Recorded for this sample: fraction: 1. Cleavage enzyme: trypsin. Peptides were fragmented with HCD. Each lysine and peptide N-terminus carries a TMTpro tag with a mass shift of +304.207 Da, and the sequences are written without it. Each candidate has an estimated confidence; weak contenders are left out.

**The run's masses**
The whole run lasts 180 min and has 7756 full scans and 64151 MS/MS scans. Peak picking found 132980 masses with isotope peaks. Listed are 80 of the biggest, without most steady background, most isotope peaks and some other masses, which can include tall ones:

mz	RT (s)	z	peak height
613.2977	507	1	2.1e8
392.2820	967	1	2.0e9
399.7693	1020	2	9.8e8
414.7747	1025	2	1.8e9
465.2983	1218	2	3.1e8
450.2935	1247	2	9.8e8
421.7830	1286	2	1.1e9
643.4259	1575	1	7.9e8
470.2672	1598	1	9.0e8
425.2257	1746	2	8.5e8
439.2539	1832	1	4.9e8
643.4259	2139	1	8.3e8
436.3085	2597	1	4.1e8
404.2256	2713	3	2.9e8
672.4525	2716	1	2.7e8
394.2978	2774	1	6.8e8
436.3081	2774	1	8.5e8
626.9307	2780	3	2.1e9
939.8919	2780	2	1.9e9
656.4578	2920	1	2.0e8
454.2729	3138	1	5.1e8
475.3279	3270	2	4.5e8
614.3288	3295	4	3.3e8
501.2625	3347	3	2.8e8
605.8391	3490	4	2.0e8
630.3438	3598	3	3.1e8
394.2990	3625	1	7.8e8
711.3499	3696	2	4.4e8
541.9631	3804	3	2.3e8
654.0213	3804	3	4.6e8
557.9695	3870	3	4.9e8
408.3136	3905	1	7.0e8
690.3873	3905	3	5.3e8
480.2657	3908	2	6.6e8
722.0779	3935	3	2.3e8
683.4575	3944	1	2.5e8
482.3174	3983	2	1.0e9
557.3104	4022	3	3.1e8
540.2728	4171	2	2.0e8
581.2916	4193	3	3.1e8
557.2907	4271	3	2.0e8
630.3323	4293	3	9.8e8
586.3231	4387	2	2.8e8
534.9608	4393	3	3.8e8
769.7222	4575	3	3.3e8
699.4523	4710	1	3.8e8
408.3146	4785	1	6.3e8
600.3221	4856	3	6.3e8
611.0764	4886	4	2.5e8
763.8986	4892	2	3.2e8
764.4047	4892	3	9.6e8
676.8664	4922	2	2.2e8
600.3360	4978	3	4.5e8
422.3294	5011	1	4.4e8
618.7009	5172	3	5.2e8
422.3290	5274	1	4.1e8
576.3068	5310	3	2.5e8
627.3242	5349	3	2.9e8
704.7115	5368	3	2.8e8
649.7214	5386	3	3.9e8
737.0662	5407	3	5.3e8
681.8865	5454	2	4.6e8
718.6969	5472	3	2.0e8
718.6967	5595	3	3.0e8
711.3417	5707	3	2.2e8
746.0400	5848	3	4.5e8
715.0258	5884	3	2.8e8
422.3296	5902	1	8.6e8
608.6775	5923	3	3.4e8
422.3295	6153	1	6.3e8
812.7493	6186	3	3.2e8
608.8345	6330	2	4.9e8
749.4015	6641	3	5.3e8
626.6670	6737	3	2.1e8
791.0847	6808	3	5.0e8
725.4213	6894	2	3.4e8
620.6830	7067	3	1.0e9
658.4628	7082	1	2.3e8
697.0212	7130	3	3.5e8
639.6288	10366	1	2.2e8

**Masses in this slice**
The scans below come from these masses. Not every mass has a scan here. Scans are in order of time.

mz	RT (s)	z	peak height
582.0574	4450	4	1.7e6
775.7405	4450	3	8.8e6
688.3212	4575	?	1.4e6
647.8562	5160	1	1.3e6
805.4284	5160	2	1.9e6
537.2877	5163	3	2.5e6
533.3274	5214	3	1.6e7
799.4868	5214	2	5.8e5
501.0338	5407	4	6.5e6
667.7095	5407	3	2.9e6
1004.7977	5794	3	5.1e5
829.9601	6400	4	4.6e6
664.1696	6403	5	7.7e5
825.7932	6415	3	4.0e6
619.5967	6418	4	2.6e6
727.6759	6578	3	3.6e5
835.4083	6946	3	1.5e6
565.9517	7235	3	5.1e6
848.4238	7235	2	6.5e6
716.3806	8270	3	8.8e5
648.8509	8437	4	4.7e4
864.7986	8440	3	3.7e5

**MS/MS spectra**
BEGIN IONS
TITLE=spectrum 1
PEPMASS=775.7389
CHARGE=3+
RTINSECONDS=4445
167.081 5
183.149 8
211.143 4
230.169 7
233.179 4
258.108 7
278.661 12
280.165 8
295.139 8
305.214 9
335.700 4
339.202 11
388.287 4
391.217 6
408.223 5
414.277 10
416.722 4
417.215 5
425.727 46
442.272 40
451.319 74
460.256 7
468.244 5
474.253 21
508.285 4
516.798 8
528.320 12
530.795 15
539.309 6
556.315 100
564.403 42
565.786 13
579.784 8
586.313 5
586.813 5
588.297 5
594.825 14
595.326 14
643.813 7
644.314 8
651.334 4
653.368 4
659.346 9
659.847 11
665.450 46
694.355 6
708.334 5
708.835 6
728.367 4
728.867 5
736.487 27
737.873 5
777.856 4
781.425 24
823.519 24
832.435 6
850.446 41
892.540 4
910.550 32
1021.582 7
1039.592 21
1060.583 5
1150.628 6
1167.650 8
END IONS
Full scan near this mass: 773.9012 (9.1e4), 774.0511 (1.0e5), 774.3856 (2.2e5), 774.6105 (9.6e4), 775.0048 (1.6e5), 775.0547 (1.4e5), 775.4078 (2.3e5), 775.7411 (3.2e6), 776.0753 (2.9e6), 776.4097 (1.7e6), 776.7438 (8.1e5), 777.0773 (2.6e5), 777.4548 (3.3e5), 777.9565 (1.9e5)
Match: HNPQS[Phospho]PLQESSATLK
How sure: almost certain, 99%
Fragment ions:
int. PL-CO: 183.149
int. PL: 211.143
int. QE: 258.108
b2++: 278.661
tag ion: 305.214
int. PLQ: 339.202
b4++: 391.217
a1: 414.277
b5-H3PO4++: 425.727
b1: 442.272
y1: 451.319
int. PLQE: 468.244
b6-H3PO4++: 474.253
a2: 528.320
b7-H3PO4++: 530.795
b2: 556.315
y2: 564.403
b7++: 579.784
b8-H3PO4++: 594.825
b8-H3PO4++ iso1: 595.326
b8++: 643.813
b8++ iso1: 644.314
b3: 653.368
b9-H3PO4++: 659.346
b9-H3PO4++ iso1: 659.847
y3: 665.450
b9++: 708.334
b9++ iso1: 708.835
y4: 736.487
b4: 781.425
y5: 823.519
b5-H3PO4: 850.446
y6-H2O: 892.540
y6: 910.550
y7-H2O: 1021.582
y7: 1039.592
b7-H3PO4: 1060.583
y8-NH3: 1150.628
y8: 1167.650

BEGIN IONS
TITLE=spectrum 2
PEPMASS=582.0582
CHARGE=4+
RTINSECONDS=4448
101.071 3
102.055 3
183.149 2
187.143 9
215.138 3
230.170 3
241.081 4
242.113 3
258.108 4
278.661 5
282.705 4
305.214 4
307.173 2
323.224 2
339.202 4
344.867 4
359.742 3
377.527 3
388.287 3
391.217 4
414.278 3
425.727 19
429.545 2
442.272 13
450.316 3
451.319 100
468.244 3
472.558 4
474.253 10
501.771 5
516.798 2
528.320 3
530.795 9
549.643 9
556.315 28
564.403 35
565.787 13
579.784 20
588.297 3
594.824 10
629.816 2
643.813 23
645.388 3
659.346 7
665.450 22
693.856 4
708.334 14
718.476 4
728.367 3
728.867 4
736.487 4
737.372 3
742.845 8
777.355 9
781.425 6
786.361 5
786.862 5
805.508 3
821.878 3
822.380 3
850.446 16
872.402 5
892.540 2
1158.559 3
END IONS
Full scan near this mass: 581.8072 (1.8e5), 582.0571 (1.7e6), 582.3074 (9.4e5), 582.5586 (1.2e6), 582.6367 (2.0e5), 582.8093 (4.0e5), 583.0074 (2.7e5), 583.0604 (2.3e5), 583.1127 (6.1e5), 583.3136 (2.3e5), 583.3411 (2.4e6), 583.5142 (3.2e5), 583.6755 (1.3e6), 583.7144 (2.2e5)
The same neutral mass as scan 1, in a different charge state and at about the same time. The peaks in common include that scan's b4++, b7++, b8++, b9++, y1, y2, y3 and y4.
Match: HNPQS[Phospho]PLQESSATLK
How sure: almost certain, 99%
Fragment ions:
imm. Q: 101.071
imm. E: 102.055
int. TL-CO: 187.143
int. TL: 215.138
int. QE: 258.108
b2++: 278.661
y2++: 282.705
tag ion: 305.214
int. PLQ: 339.202
y4-H2O++: 359.742
b4++: 391.217
a1: 414.278
b5-H3PO4++: 425.727
b1: 442.272
y1: 451.319
int. PLQE: 468.244
b6-H3PO4++: 474.253
a2: 528.320
b7-H3PO4++: 530.795
b2: 556.315
y2: 564.403
b7++: 579.784
b8-H3PO4++: 594.824
b8++: 643.813
b9-H3PO4++: 659.346
y3: 665.450
b9++: 708.334
y4-H2O: 718.476
y4: 736.487
b10-H2O++: 742.845
b4: 781.425
b11-H2O++: 786.361
b11-H2O++ iso1: 786.862
y5-H2O: 805.508
b12-H2O++: 821.878
b12-H2O++ iso1: 822.380
b5-H3PO4: 850.446
b13-H2O++: 872.402
y6-H2O: 892.540
b7: 1158.559

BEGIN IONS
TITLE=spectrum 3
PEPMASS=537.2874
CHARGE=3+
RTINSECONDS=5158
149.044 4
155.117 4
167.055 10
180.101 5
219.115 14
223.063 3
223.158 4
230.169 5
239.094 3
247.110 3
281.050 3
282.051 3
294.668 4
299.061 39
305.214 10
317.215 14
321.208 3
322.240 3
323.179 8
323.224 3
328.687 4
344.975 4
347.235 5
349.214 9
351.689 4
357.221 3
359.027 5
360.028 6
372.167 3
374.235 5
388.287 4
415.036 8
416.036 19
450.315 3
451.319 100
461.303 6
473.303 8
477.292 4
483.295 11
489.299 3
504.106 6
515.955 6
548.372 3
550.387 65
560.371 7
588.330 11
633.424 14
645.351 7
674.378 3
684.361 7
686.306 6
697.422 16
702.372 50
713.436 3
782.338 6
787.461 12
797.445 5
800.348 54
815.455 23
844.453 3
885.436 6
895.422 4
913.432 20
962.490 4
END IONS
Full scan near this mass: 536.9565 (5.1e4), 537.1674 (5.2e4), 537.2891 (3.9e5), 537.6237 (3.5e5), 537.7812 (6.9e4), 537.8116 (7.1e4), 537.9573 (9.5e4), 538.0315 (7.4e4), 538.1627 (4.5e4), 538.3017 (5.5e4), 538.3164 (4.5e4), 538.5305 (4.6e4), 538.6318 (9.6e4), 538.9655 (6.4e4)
Match: S[Phospho]VDGGLM[Oxidation]VK
How sure: almost certain, 98%
Fragment ions:
int. M[Oxidation]V-CO: 219.115
int. M[Oxidation]V: 247.110
tag ion: 305.214
y3-CH4SO++: 317.215
y3++: 349.214
y1: 451.319
b2-H3PO4: 473.303
prec-CH4SO+++: 515.955
y2: 550.387
b3-H3PO4: 588.330
y3-CH4SO: 633.424
b4-H3PO4: 645.351
b3: 686.306
y3: 697.422
b5-H3PO4: 702.372
b5-H2O: 782.338
b5: 800.348
b6-H3PO4: 815.455
a6: 885.436
b6-H2O: 895.422
b6: 913.432
b7-H3PO4: 962.490

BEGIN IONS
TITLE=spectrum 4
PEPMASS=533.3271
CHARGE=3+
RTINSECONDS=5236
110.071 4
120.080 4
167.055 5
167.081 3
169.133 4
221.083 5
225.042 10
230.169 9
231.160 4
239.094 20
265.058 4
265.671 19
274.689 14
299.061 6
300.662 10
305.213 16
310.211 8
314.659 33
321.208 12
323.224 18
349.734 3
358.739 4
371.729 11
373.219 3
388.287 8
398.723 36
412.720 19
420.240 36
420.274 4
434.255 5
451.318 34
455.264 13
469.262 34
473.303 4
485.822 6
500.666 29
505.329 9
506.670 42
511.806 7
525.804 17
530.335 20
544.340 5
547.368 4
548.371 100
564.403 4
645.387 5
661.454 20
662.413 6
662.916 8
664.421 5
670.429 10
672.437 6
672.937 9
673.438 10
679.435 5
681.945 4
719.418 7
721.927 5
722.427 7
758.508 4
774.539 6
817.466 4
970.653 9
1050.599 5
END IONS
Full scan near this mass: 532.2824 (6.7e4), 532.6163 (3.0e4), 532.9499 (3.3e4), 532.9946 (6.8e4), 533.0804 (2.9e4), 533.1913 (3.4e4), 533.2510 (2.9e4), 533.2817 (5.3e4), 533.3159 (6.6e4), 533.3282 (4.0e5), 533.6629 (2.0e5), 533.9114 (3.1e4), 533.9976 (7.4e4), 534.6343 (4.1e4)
Match: RS[Phospho]PVLLPK
How sure: almost certain, 99%
Fragment ions:
b1++: 231.160
int. S[Phospho]P: 265.058
b2-H3PO4++: 265.671
y2++: 274.689
tag ion: 305.213
int. PVL: 310.211
b2++: 314.659
b4++: 412.720
b5-H3PO4++: 420.274
y1: 451.318
b5++: 469.262
prec-H3PO4+++: 500.666
b6++: 525.804
b2-H3PO4: 530.335
y2: 548.371
y3: 661.454
y4: 774.539
y6: 970.653
b6: 1050.599

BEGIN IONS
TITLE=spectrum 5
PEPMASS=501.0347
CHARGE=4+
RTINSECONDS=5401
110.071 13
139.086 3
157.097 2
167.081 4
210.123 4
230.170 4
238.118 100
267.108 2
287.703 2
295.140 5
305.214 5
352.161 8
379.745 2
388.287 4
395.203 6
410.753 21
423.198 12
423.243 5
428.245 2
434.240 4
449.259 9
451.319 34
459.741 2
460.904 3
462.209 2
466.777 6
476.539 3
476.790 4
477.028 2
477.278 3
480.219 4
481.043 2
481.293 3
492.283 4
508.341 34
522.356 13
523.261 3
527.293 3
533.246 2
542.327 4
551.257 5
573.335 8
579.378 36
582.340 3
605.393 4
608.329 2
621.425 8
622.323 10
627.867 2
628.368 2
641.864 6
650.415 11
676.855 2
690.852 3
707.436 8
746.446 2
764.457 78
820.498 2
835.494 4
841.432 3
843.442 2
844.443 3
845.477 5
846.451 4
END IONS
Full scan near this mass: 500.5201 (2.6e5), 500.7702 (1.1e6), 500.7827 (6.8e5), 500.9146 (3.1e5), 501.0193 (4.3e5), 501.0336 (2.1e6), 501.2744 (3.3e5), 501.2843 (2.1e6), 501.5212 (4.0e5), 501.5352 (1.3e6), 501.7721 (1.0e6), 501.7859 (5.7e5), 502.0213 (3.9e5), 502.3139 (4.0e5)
Match: LRYT[Phospho]PVEHLGK
How sure: almost certain, 99%
Fragment ions:
imm. H: 110.071
b2++: 287.703
tag ion: 305.214
y4++: 379.745
b4-H3PO4++: 410.753
y1: 451.319
b4++: 459.741
b8+++: 460.904
prec-H3PO4++++: 476.539
prec-H3PO4++++ iso1: 476.790
y2: 508.341
y7++: 542.327
b7-H3PO4++: 573.335
y3: 621.425
b7++: 622.323
b8-H3PO4++: 641.864
b8++: 690.852
b4-H3PO4: 820.498

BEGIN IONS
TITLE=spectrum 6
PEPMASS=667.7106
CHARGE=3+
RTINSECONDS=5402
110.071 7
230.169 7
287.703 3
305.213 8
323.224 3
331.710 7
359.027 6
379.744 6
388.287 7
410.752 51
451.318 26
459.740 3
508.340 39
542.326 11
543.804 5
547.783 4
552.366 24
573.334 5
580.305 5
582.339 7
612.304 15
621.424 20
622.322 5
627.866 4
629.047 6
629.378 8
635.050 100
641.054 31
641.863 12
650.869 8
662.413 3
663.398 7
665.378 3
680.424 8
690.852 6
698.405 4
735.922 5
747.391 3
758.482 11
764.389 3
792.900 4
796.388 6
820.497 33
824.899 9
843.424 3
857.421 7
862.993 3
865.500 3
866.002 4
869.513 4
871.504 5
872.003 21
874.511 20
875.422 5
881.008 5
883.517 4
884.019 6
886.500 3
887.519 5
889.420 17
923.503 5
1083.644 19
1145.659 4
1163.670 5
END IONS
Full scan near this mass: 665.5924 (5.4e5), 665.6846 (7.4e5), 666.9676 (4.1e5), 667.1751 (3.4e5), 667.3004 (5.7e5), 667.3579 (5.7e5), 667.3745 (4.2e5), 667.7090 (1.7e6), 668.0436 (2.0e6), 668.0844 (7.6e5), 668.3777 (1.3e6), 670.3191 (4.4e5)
The same neutral mass as scan 5, at another charge and at about the same time. Shared peaks include that scan's b4++, b7++, b8++, y1, y2, y3, y4++ and y7++.
Match: LRYT[Phospho]PVEHLGK
How sure: almost certain, 99%
Fragment ions:
imm. H: 110.071
b2++: 287.703
tag ion: 305.213
y4++: 379.744
b4-H3PO4++: 410.752
y1: 451.318
b4++: 459.740
y2: 508.340
y7++: 542.326
b7-H3PO4++: 573.334
y3: 621.424
b7++: 622.322
prec-H3PO4+++: 635.050
b8-H3PO4++: 641.863
y9-H3PO4++: 665.378
b8++: 690.852
b9-H3PO4++: 698.405
b9++: 747.391
y4: 758.482
b4-H3PO4: 820.497
y5-H2O: 869.513
y5: 887.519
y7: 1083.644
b7-H3PO4: 1145.659

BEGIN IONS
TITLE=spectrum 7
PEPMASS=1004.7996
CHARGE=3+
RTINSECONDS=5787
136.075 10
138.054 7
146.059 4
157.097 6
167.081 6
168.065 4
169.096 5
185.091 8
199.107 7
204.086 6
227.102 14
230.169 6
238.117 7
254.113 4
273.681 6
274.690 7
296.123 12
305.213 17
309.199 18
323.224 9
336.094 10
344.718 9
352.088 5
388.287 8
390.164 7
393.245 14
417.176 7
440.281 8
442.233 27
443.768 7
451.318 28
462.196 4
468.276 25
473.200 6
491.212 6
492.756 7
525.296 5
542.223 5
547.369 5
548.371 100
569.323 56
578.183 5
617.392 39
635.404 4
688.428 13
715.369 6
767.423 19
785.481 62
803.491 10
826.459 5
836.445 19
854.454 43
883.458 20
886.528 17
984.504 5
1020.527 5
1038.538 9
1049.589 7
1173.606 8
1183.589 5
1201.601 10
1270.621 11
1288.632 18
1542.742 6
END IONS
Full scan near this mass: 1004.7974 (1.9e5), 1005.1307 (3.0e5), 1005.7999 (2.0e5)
Match: YTPTSPSYSPSS[Phospho]PEYTPAS[Phospho]PK
How sure: more likely than not, 75%
Also possible: YTPTSPSYSPS[Phospho]SPEYTPAS[Phospho]PK (less likely, 15%)
Fragment ions for the first candidate:
imm. Y: 136.075
int. SP-CO: 157.097
int. SP-H2O: 167.081
int. PA: 169.096
int. SP: 185.091
int. TP: 199.107
int. PE: 227.102
y2++: 274.690
tag ion: 305.213
y3-H3PO4++: 309.199
int. PAS[Phospho]: 336.094
y4-H3PO4++: 344.718
int. PSS[Phospho]: 352.088
int. PEY: 390.164
y5-H3PO4++: 393.245
a1: 440.281
y5++: 442.233
y6-H3PO4++: 443.768
y1: 451.318
b1: 468.276
int. PEYT: 491.212
y6++: 492.756
y7-H3PO4++: 525.296
y2: 548.371
b2: 569.323
int. PSS[Phospho]PE: 578.183
y3-H3PO4: 617.392
y4-H3PO4: 688.428
y3: 715.369
b4: 767.423
y5-H3PO4: 785.481
a5: 826.459
b5-H2O: 836.445
b5: 854.454
y5: 883.458
y6-H3PO4: 886.528
y6: 984.504
b7-H2O: 1020.527
b7: 1038.538
y7-H3PO4: 1049.589
a8: 1173.606
b8-H2O: 1183.589
b8: 1201.601
b9-H2O: 1270.621
b9: 1288.632

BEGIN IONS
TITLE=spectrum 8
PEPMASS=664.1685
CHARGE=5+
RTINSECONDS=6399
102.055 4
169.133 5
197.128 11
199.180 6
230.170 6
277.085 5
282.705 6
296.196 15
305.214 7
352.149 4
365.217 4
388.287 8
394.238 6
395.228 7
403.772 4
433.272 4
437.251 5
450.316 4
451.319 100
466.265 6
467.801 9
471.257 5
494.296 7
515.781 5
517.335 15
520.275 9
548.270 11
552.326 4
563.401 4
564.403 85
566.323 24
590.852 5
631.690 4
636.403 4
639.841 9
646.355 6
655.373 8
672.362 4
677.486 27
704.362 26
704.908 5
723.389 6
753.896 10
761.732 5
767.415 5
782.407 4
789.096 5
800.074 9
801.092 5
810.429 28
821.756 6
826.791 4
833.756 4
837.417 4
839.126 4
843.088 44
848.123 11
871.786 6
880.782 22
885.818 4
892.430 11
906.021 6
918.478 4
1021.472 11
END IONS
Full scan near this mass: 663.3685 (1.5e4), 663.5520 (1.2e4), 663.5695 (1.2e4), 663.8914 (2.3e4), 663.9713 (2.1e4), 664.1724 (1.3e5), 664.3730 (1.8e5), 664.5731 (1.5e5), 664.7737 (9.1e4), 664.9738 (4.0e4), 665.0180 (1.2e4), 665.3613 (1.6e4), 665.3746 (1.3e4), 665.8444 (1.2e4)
Match: KS[Phospho]QVM[Oxidation]EVGGDKDDEIILK
How sure: almost certain, 99%
Fragment ions:
imm. E: 102.055
int. M[Oxidation]E: 277.085
y2++: 282.705
tag ion: 305.214
b2-H3PO4++: 403.772
y1: 451.319
b3-H3PO4++: 467.801
b4-H3PO4++: 517.335
y2: 564.403
b4++: 566.323
b5-H3PO4++: 590.852
b5++: 639.841
b6-H3PO4++: 655.373
y3: 677.486
b6++: 704.362
b7-H3PO4++: 704.908
b11+++: 723.389
b7++: 753.896
b12+++: 761.732
b8++: 782.407
b13+++: 800.074
b14+++: 843.088
b15+++: 880.782
y11++: 906.021
b16+++: 918.478

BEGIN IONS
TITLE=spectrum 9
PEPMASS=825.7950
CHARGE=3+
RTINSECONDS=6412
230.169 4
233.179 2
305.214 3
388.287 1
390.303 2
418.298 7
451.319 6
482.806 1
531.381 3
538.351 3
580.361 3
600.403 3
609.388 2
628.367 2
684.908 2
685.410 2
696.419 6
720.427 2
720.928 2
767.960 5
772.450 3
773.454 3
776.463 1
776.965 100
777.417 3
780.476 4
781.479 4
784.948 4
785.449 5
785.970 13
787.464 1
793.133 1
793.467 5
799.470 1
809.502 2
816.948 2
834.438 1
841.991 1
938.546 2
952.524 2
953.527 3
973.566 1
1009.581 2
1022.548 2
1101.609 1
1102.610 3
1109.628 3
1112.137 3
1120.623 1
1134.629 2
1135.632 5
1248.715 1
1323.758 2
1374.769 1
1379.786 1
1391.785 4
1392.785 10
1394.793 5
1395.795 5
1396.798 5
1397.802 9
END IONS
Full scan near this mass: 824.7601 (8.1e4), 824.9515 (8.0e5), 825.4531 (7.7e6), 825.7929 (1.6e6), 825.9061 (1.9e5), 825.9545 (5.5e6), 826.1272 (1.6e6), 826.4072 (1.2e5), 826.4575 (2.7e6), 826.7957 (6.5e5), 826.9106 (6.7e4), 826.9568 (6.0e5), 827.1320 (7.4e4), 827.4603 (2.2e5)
Match: KTGS[Phospho]YGALAEISASK
How sure: more likely than not, 75%
Also possible: KT[Phospho]GSYGALAEISASK (less likely, 15%)
Fragment ions for the first candidate:
tag ion: 305.214
y1: 451.319
b4-H3PO4++: 482.806
y2: 538.351
y3: 609.388
b7-H3PO4++: 628.367
b8-H3PO4++: 684.908
b8-H3PO4++ iso1: 685.410
y4: 696.419
b9-H3PO4++: 720.427
b9-H3PO4++ iso1: 720.928
b10-H3PO4++: 784.948
b10-H3PO4++ iso1: 785.449
prec-H3PO4+++: 793.133
y5: 809.502
y6: 938.546
y7: 1009.581

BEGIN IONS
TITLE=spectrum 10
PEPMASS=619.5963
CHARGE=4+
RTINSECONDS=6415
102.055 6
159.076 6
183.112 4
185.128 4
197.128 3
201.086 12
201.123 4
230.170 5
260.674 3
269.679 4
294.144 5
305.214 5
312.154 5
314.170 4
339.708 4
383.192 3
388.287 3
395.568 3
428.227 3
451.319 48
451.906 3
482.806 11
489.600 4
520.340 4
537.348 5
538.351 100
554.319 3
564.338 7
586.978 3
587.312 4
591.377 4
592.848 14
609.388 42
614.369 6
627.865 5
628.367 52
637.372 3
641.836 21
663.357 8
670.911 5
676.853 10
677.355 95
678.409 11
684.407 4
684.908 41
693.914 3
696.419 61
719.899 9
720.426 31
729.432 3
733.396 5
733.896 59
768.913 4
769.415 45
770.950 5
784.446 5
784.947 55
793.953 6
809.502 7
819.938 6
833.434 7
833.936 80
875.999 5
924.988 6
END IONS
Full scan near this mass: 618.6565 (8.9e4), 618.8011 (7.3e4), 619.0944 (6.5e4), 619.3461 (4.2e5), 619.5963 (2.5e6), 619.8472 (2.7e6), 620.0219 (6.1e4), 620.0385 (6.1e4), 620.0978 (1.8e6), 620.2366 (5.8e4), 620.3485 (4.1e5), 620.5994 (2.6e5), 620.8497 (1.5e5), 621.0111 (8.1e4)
Match: KTGS[Phospho]YGALAEISASK
How sure: more likely than not, 75%
Also possible: KT[Phospho]GSYGALAEISASK (less likely, 20%)
Fragment ions for the first candidate:
imm. E: 102.055
int. TG: 159.076
int. IS-H2O: 183.112
int. AL: 185.128
int. AE: 201.086
int. IS: 201.123
y2-H2O++: 260.674
y2++: 269.679
tag ion: 305.214
int. LAE: 314.170
y4-H2O++: 339.708
y1: 451.319
b4-H3PO4++: 482.806
y2-H2O: 520.340
y2: 538.351
b5-H3PO4++: 564.338
y3-H2O: 591.377
b6-H3PO4++: 592.848
y3: 609.388
b7-H3PO4++: 628.367
b6++: 641.836
b7++: 677.355
y4-H2O: 678.409
b8-H3PO4++: 684.908
y4: 696.419
b9-H3PO4++: 720.426
b8++: 733.896
b9++: 769.415
b10-H3PO4++: 784.947
y5: 809.502
b10++: 833.936
b12-H2O++: 924.988

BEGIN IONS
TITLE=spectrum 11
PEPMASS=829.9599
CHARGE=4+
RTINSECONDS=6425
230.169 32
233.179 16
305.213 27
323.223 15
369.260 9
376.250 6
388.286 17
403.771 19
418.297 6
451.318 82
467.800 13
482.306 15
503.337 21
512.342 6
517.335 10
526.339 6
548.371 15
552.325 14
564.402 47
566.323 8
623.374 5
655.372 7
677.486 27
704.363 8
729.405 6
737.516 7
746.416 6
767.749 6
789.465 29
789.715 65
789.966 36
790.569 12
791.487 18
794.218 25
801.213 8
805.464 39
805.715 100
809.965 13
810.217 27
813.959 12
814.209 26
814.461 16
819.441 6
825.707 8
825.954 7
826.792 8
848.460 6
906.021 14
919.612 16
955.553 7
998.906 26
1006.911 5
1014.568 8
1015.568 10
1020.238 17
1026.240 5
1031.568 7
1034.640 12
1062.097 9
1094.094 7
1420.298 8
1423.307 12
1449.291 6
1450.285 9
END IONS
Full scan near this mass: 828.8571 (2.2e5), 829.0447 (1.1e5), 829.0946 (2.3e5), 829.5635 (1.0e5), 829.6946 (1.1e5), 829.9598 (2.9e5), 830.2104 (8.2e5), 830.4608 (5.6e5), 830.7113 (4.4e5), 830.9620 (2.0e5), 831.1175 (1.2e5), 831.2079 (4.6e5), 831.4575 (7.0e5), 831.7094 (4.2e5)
Same neutral mass as scan 8, in a different charge state and at about the same time. The peaks in common include scan 8's b4++, b6++, y1, y2, y3 and y11++.
Match: KS[Phospho]QVM[Oxidation]EVGGDKDDEIILK
How sure: almost certain, 99%
Fragment ions:
tag ion: 305.213
b1++: 369.260
b2-H3PO4++: 403.771
y1: 451.318
b3-H3PO4++: 467.800
b4-H3PO4++: 517.335
y2: 564.402
b4++: 566.323
b6-H3PO4++: 655.372
y3: 677.486
b6++: 704.363
y14+++: 729.405
b1: 737.516
y4: 790.569
y8++: 791.487
prec-H3PO4++++: 805.464
prec-H3PO4++++ iso1: 805.715
prec-CH4SO++++: 813.959
prec-CH4SO++++ iso1: 814.209
prec-CH4SO++++ iso2: 814.461
b10-H3PO4++: 819.441
prec-NH3++++: 825.707
prec-NH3++++ iso1: 825.954
y11++: 906.021
y5: 919.612
y12++: 955.553
b3-H2O: 1014.568
b3-H2O iso1: 1015.568
y6: 1034.640

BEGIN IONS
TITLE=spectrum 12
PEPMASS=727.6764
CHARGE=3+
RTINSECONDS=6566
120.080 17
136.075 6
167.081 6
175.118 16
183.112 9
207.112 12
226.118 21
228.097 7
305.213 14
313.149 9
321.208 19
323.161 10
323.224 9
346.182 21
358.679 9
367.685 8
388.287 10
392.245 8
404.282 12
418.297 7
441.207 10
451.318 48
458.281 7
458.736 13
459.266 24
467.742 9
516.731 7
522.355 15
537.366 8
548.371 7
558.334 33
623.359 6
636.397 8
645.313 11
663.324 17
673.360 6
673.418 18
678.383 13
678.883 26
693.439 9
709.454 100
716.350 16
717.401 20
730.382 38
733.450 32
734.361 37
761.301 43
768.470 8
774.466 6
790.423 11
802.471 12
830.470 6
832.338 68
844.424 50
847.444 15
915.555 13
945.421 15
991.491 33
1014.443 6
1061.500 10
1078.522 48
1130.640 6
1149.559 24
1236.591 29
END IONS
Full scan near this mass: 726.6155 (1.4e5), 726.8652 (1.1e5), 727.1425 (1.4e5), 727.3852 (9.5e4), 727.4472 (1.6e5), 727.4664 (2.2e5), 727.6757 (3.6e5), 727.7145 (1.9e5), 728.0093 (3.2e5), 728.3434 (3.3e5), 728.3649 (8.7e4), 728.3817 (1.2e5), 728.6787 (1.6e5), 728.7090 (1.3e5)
Match: SS[Phospho]SDALSASFNGDVLGNR
How sure: more likely than not, 65%
Also possible: SSS[Phospho]DALSASFNGDVLGNR (less likely, 35%)
Fragment ions for the first candidate:
imm. F: 120.080
y1: 175.118
tag ion: 305.213
y3: 346.182
b1: 392.245
y4: 459.266
y5: 558.334
b4-H3PO4: 663.324
y6: 673.360
y7: 730.382
b5-H3PO4: 734.361
b4: 761.301
b5: 832.338
y8: 844.424
b6-H3PO4: 847.444
b6: 945.421
y9: 991.491
b7-H2O: 1014.443
y10-NH3: 1061.500
y10: 1078.522
y11: 1149.559
y12: 1236.591

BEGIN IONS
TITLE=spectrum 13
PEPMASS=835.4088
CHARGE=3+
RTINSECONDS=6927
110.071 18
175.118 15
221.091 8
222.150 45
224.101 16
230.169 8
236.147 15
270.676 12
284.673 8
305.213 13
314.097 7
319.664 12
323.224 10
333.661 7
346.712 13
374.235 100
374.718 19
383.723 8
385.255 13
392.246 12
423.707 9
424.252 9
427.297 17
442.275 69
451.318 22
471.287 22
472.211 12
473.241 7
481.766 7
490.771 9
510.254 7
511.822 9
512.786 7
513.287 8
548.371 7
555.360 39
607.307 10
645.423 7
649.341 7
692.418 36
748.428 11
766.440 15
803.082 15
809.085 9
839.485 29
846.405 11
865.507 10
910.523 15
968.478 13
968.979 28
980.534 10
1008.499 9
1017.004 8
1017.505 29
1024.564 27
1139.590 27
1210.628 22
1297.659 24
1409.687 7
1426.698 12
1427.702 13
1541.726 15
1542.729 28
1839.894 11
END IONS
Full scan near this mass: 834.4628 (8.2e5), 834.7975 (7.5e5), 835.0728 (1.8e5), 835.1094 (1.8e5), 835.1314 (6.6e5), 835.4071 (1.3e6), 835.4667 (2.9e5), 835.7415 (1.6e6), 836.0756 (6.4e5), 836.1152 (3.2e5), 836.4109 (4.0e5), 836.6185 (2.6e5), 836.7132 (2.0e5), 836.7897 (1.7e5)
Match: S[Phospho]PPPTVDESADNAFHLGPLR
How sure: almost certain, 99%
Fragment ions:
imm. H: 110.071
y1: 175.118
tag ion: 305.213
y6++: 346.712
y3: 385.255
y4: 442.275
b2-H3PO4: 471.287
b1: 472.211
int. PPTVD: 510.254
y9++: 512.786
y9++ iso1: 513.287
y5: 555.360
int. PPPTVD: 607.307
y6: 692.418
b5-H3PO4: 766.440
y7: 839.485
b5-H2O: 846.405
b6-H3PO4: 865.507
y8: 910.523
y18++: 968.478
y18++ iso1: 968.979
b7-H3PO4: 980.534
y19-NH3++: 1008.499
y19++: 1017.004
y9: 1024.564
y10: 1139.590
y11: 1210.628
y12: 1297.659
y13-NH3: 1409.687
y13: 1426.698
y13 iso1: 1427.702
y14: 1541.726

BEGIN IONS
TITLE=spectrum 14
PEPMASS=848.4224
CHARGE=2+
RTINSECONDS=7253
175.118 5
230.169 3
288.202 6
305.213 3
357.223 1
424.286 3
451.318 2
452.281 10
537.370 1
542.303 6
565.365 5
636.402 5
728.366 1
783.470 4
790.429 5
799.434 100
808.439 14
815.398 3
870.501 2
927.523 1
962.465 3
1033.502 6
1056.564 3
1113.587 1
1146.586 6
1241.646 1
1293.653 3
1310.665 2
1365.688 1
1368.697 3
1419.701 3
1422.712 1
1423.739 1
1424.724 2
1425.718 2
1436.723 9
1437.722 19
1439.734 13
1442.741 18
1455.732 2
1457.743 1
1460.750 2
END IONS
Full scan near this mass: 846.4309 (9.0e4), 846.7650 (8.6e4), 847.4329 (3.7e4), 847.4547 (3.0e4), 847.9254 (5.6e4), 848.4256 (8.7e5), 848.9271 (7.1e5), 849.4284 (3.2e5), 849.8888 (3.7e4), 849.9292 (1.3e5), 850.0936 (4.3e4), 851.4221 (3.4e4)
Match: FIAFSGEGQS[Phospho]LR
How sure: almost certain, 99%
Fragment ions:
y1: 175.118
y2: 288.202
tag ion: 305.213
y3-H3PO4: 357.223
a1: 424.286
b1: 452.281
a2: 537.370
y5-H3PO4: 542.303
b2: 565.365
b3: 636.402
y7-H3PO4: 728.366
b4: 783.470
prec-H3PO4++: 799.434
y8-H3PO4: 815.398
b5: 870.501
b6: 927.523
y9-H3PO4: 962.465
y10-H3PO4: 1033.502
b7: 1056.564
b8: 1113.587
y11-H3PO4: 1146.586
b9: 1241.646
b10-H3PO4: 1310.665
b11-H3PO4: 1423.739

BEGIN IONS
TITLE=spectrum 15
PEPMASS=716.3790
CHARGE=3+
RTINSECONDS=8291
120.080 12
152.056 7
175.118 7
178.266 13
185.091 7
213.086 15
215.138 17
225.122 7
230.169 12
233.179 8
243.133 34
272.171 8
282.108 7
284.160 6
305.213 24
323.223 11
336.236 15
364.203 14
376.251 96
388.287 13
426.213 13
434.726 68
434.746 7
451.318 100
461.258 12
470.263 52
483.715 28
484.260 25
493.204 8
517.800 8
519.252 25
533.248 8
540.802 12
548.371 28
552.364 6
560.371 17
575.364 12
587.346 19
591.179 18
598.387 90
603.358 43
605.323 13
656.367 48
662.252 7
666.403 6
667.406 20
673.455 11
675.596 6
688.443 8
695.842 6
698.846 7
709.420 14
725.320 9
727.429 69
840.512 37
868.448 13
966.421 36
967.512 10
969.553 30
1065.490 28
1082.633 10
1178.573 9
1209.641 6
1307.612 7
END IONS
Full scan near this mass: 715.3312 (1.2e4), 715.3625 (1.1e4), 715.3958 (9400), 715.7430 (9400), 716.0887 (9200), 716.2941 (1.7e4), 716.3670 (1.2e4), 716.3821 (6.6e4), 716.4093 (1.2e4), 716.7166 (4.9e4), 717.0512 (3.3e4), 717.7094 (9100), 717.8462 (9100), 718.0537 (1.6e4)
Match: APNS[Phospho]PDVLEIEFK
How sure: almost certain, 99%
Fragment ions:
imm. F: 120.080
int. PD-CO: 185.091
int. PD: 213.086
int. LE-CO: 215.138
int. LE-H2O: 225.122
int. LE: 243.133
tag ion: 305.213
b1: 376.251
y1: 451.318
b3: 587.346
int. PNS[Phospho]PD: 591.179
y2: 598.387
b4-H3PO4: 656.367
y3-H2O: 709.420
y3: 727.429
y4: 840.512
b6-H3PO4: 868.448
b6: 966.421
b7-H3PO4: 967.512
y5: 969.553
b7: 1065.490
y6: 1082.633
b8: 1178.573
b9-H3PO4: 1209.641
b9: 1307.612

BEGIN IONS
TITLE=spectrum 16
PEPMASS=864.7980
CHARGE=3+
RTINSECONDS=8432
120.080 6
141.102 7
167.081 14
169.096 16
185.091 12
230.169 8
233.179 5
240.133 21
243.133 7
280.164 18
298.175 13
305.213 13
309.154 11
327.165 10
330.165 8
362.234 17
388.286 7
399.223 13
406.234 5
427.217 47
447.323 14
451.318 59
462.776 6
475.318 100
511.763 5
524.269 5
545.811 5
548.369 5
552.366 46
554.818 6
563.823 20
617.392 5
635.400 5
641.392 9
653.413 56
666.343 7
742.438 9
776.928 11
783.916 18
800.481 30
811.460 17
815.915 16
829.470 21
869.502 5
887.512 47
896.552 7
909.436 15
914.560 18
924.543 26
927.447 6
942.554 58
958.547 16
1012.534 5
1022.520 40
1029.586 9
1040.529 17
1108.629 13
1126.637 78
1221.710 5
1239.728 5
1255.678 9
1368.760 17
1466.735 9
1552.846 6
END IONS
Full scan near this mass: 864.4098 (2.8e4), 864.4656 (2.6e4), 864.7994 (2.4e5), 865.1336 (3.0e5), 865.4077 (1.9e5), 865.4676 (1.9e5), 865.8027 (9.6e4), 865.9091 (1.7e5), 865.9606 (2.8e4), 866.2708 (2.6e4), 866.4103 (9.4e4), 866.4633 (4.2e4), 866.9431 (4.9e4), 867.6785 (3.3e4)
Match: GIPS[Phospho]TSIPSLEPAASFTTK
How sure: highly likely, 90%
Also possible: GIPST[Phospho]SIPSLEPAASFTTK (less likely, 10%)
Fragment ions for the first candidate:
imm. F: 120.080
int. PA-CO: 141.102
int. PS-H2O: 167.081
int. PA: 169.096
int. PS: 185.091
int. PAA: 240.133
int. LE: 243.133
int. SIP-H2O: 280.164
int. SIP: 298.175
tag ion: 305.213
int. PAAS: 327.165
int. SLE: 330.165
b1: 362.234
int. TSIP: 399.223
int. PSLE: 427.217
a2: 447.323
y1: 451.318
b2: 475.318
int. PSLEP: 524.269
y2: 552.366
y8-H2O++: 554.818
y8++: 563.823
y3-H2O: 635.400
b4-H3PO4: 641.392
y3: 653.413
b5-H3PO4: 742.438
y12++: 776.928
y4: 800.481
b6-H3PO4: 829.470
y5-H2O: 869.502
y5: 887.512
b6-H2O: 909.436
b6: 927.447
b7-H3PO4: 942.554
y6: 958.547
a7: 1012.534
b7-H2O: 1022.520
y7: 1029.586
b7: 1040.529
y8-H2O: 1108.629
y8: 1126.637
b10-H3PO4: 1239.728
y9: 1255.678
y10: 1368.760
b11: 1466.735
y12: 1552.846

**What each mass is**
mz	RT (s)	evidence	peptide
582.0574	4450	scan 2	HNPQS[Phospho]PLQESSATLK
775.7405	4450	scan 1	HNPQS[Phospho]PLQESSATLK
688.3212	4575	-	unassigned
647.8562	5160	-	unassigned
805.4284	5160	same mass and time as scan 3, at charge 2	S[Phospho]VDGGLM[Oxidation]VK
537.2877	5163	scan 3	S[Phospho]VDGGLM[Oxidation]VK
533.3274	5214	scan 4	RS[Phospho]PVLLPK
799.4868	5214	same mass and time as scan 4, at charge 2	RS[Phospho]PVLLPK
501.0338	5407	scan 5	LRYT[Phospho]PVEHLGK
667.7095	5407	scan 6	LRYT[Phospho]PVEHLGK
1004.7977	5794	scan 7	YTPTSPSYSPSS[Phospho]PEYTPAS[Phospho]PK (site uncertain)
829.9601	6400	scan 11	KS[Phospho]QVM[Oxidation]EVGGDKDDEIILK
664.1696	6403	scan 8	KS[Phospho]QVM[Oxidation]EVGGDKDDEIILK
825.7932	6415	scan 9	KTGS[Phospho]YGALAEISASK (site uncertain)
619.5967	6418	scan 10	KTGS[Phospho]YGALAEISASK (site uncertain)
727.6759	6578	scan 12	SS[Phospho]SDALSASFNGDVLGNR (site uncertain)
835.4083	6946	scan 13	S[Phospho]PPPTVDESADNAFHLGPLR
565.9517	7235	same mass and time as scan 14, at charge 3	FIAFSGEGQS[Phospho]LR
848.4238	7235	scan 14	FIAFSGEGQS[Phospho]LR
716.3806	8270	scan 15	APNS[Phospho]PDVLEIEFK
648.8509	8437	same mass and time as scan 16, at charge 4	GIPS[Phospho]TSIPSLEPAASFTTK (site uncertain)
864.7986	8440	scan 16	GIPS[Phospho]TSIPSLEPAASFTTK (site uncertain)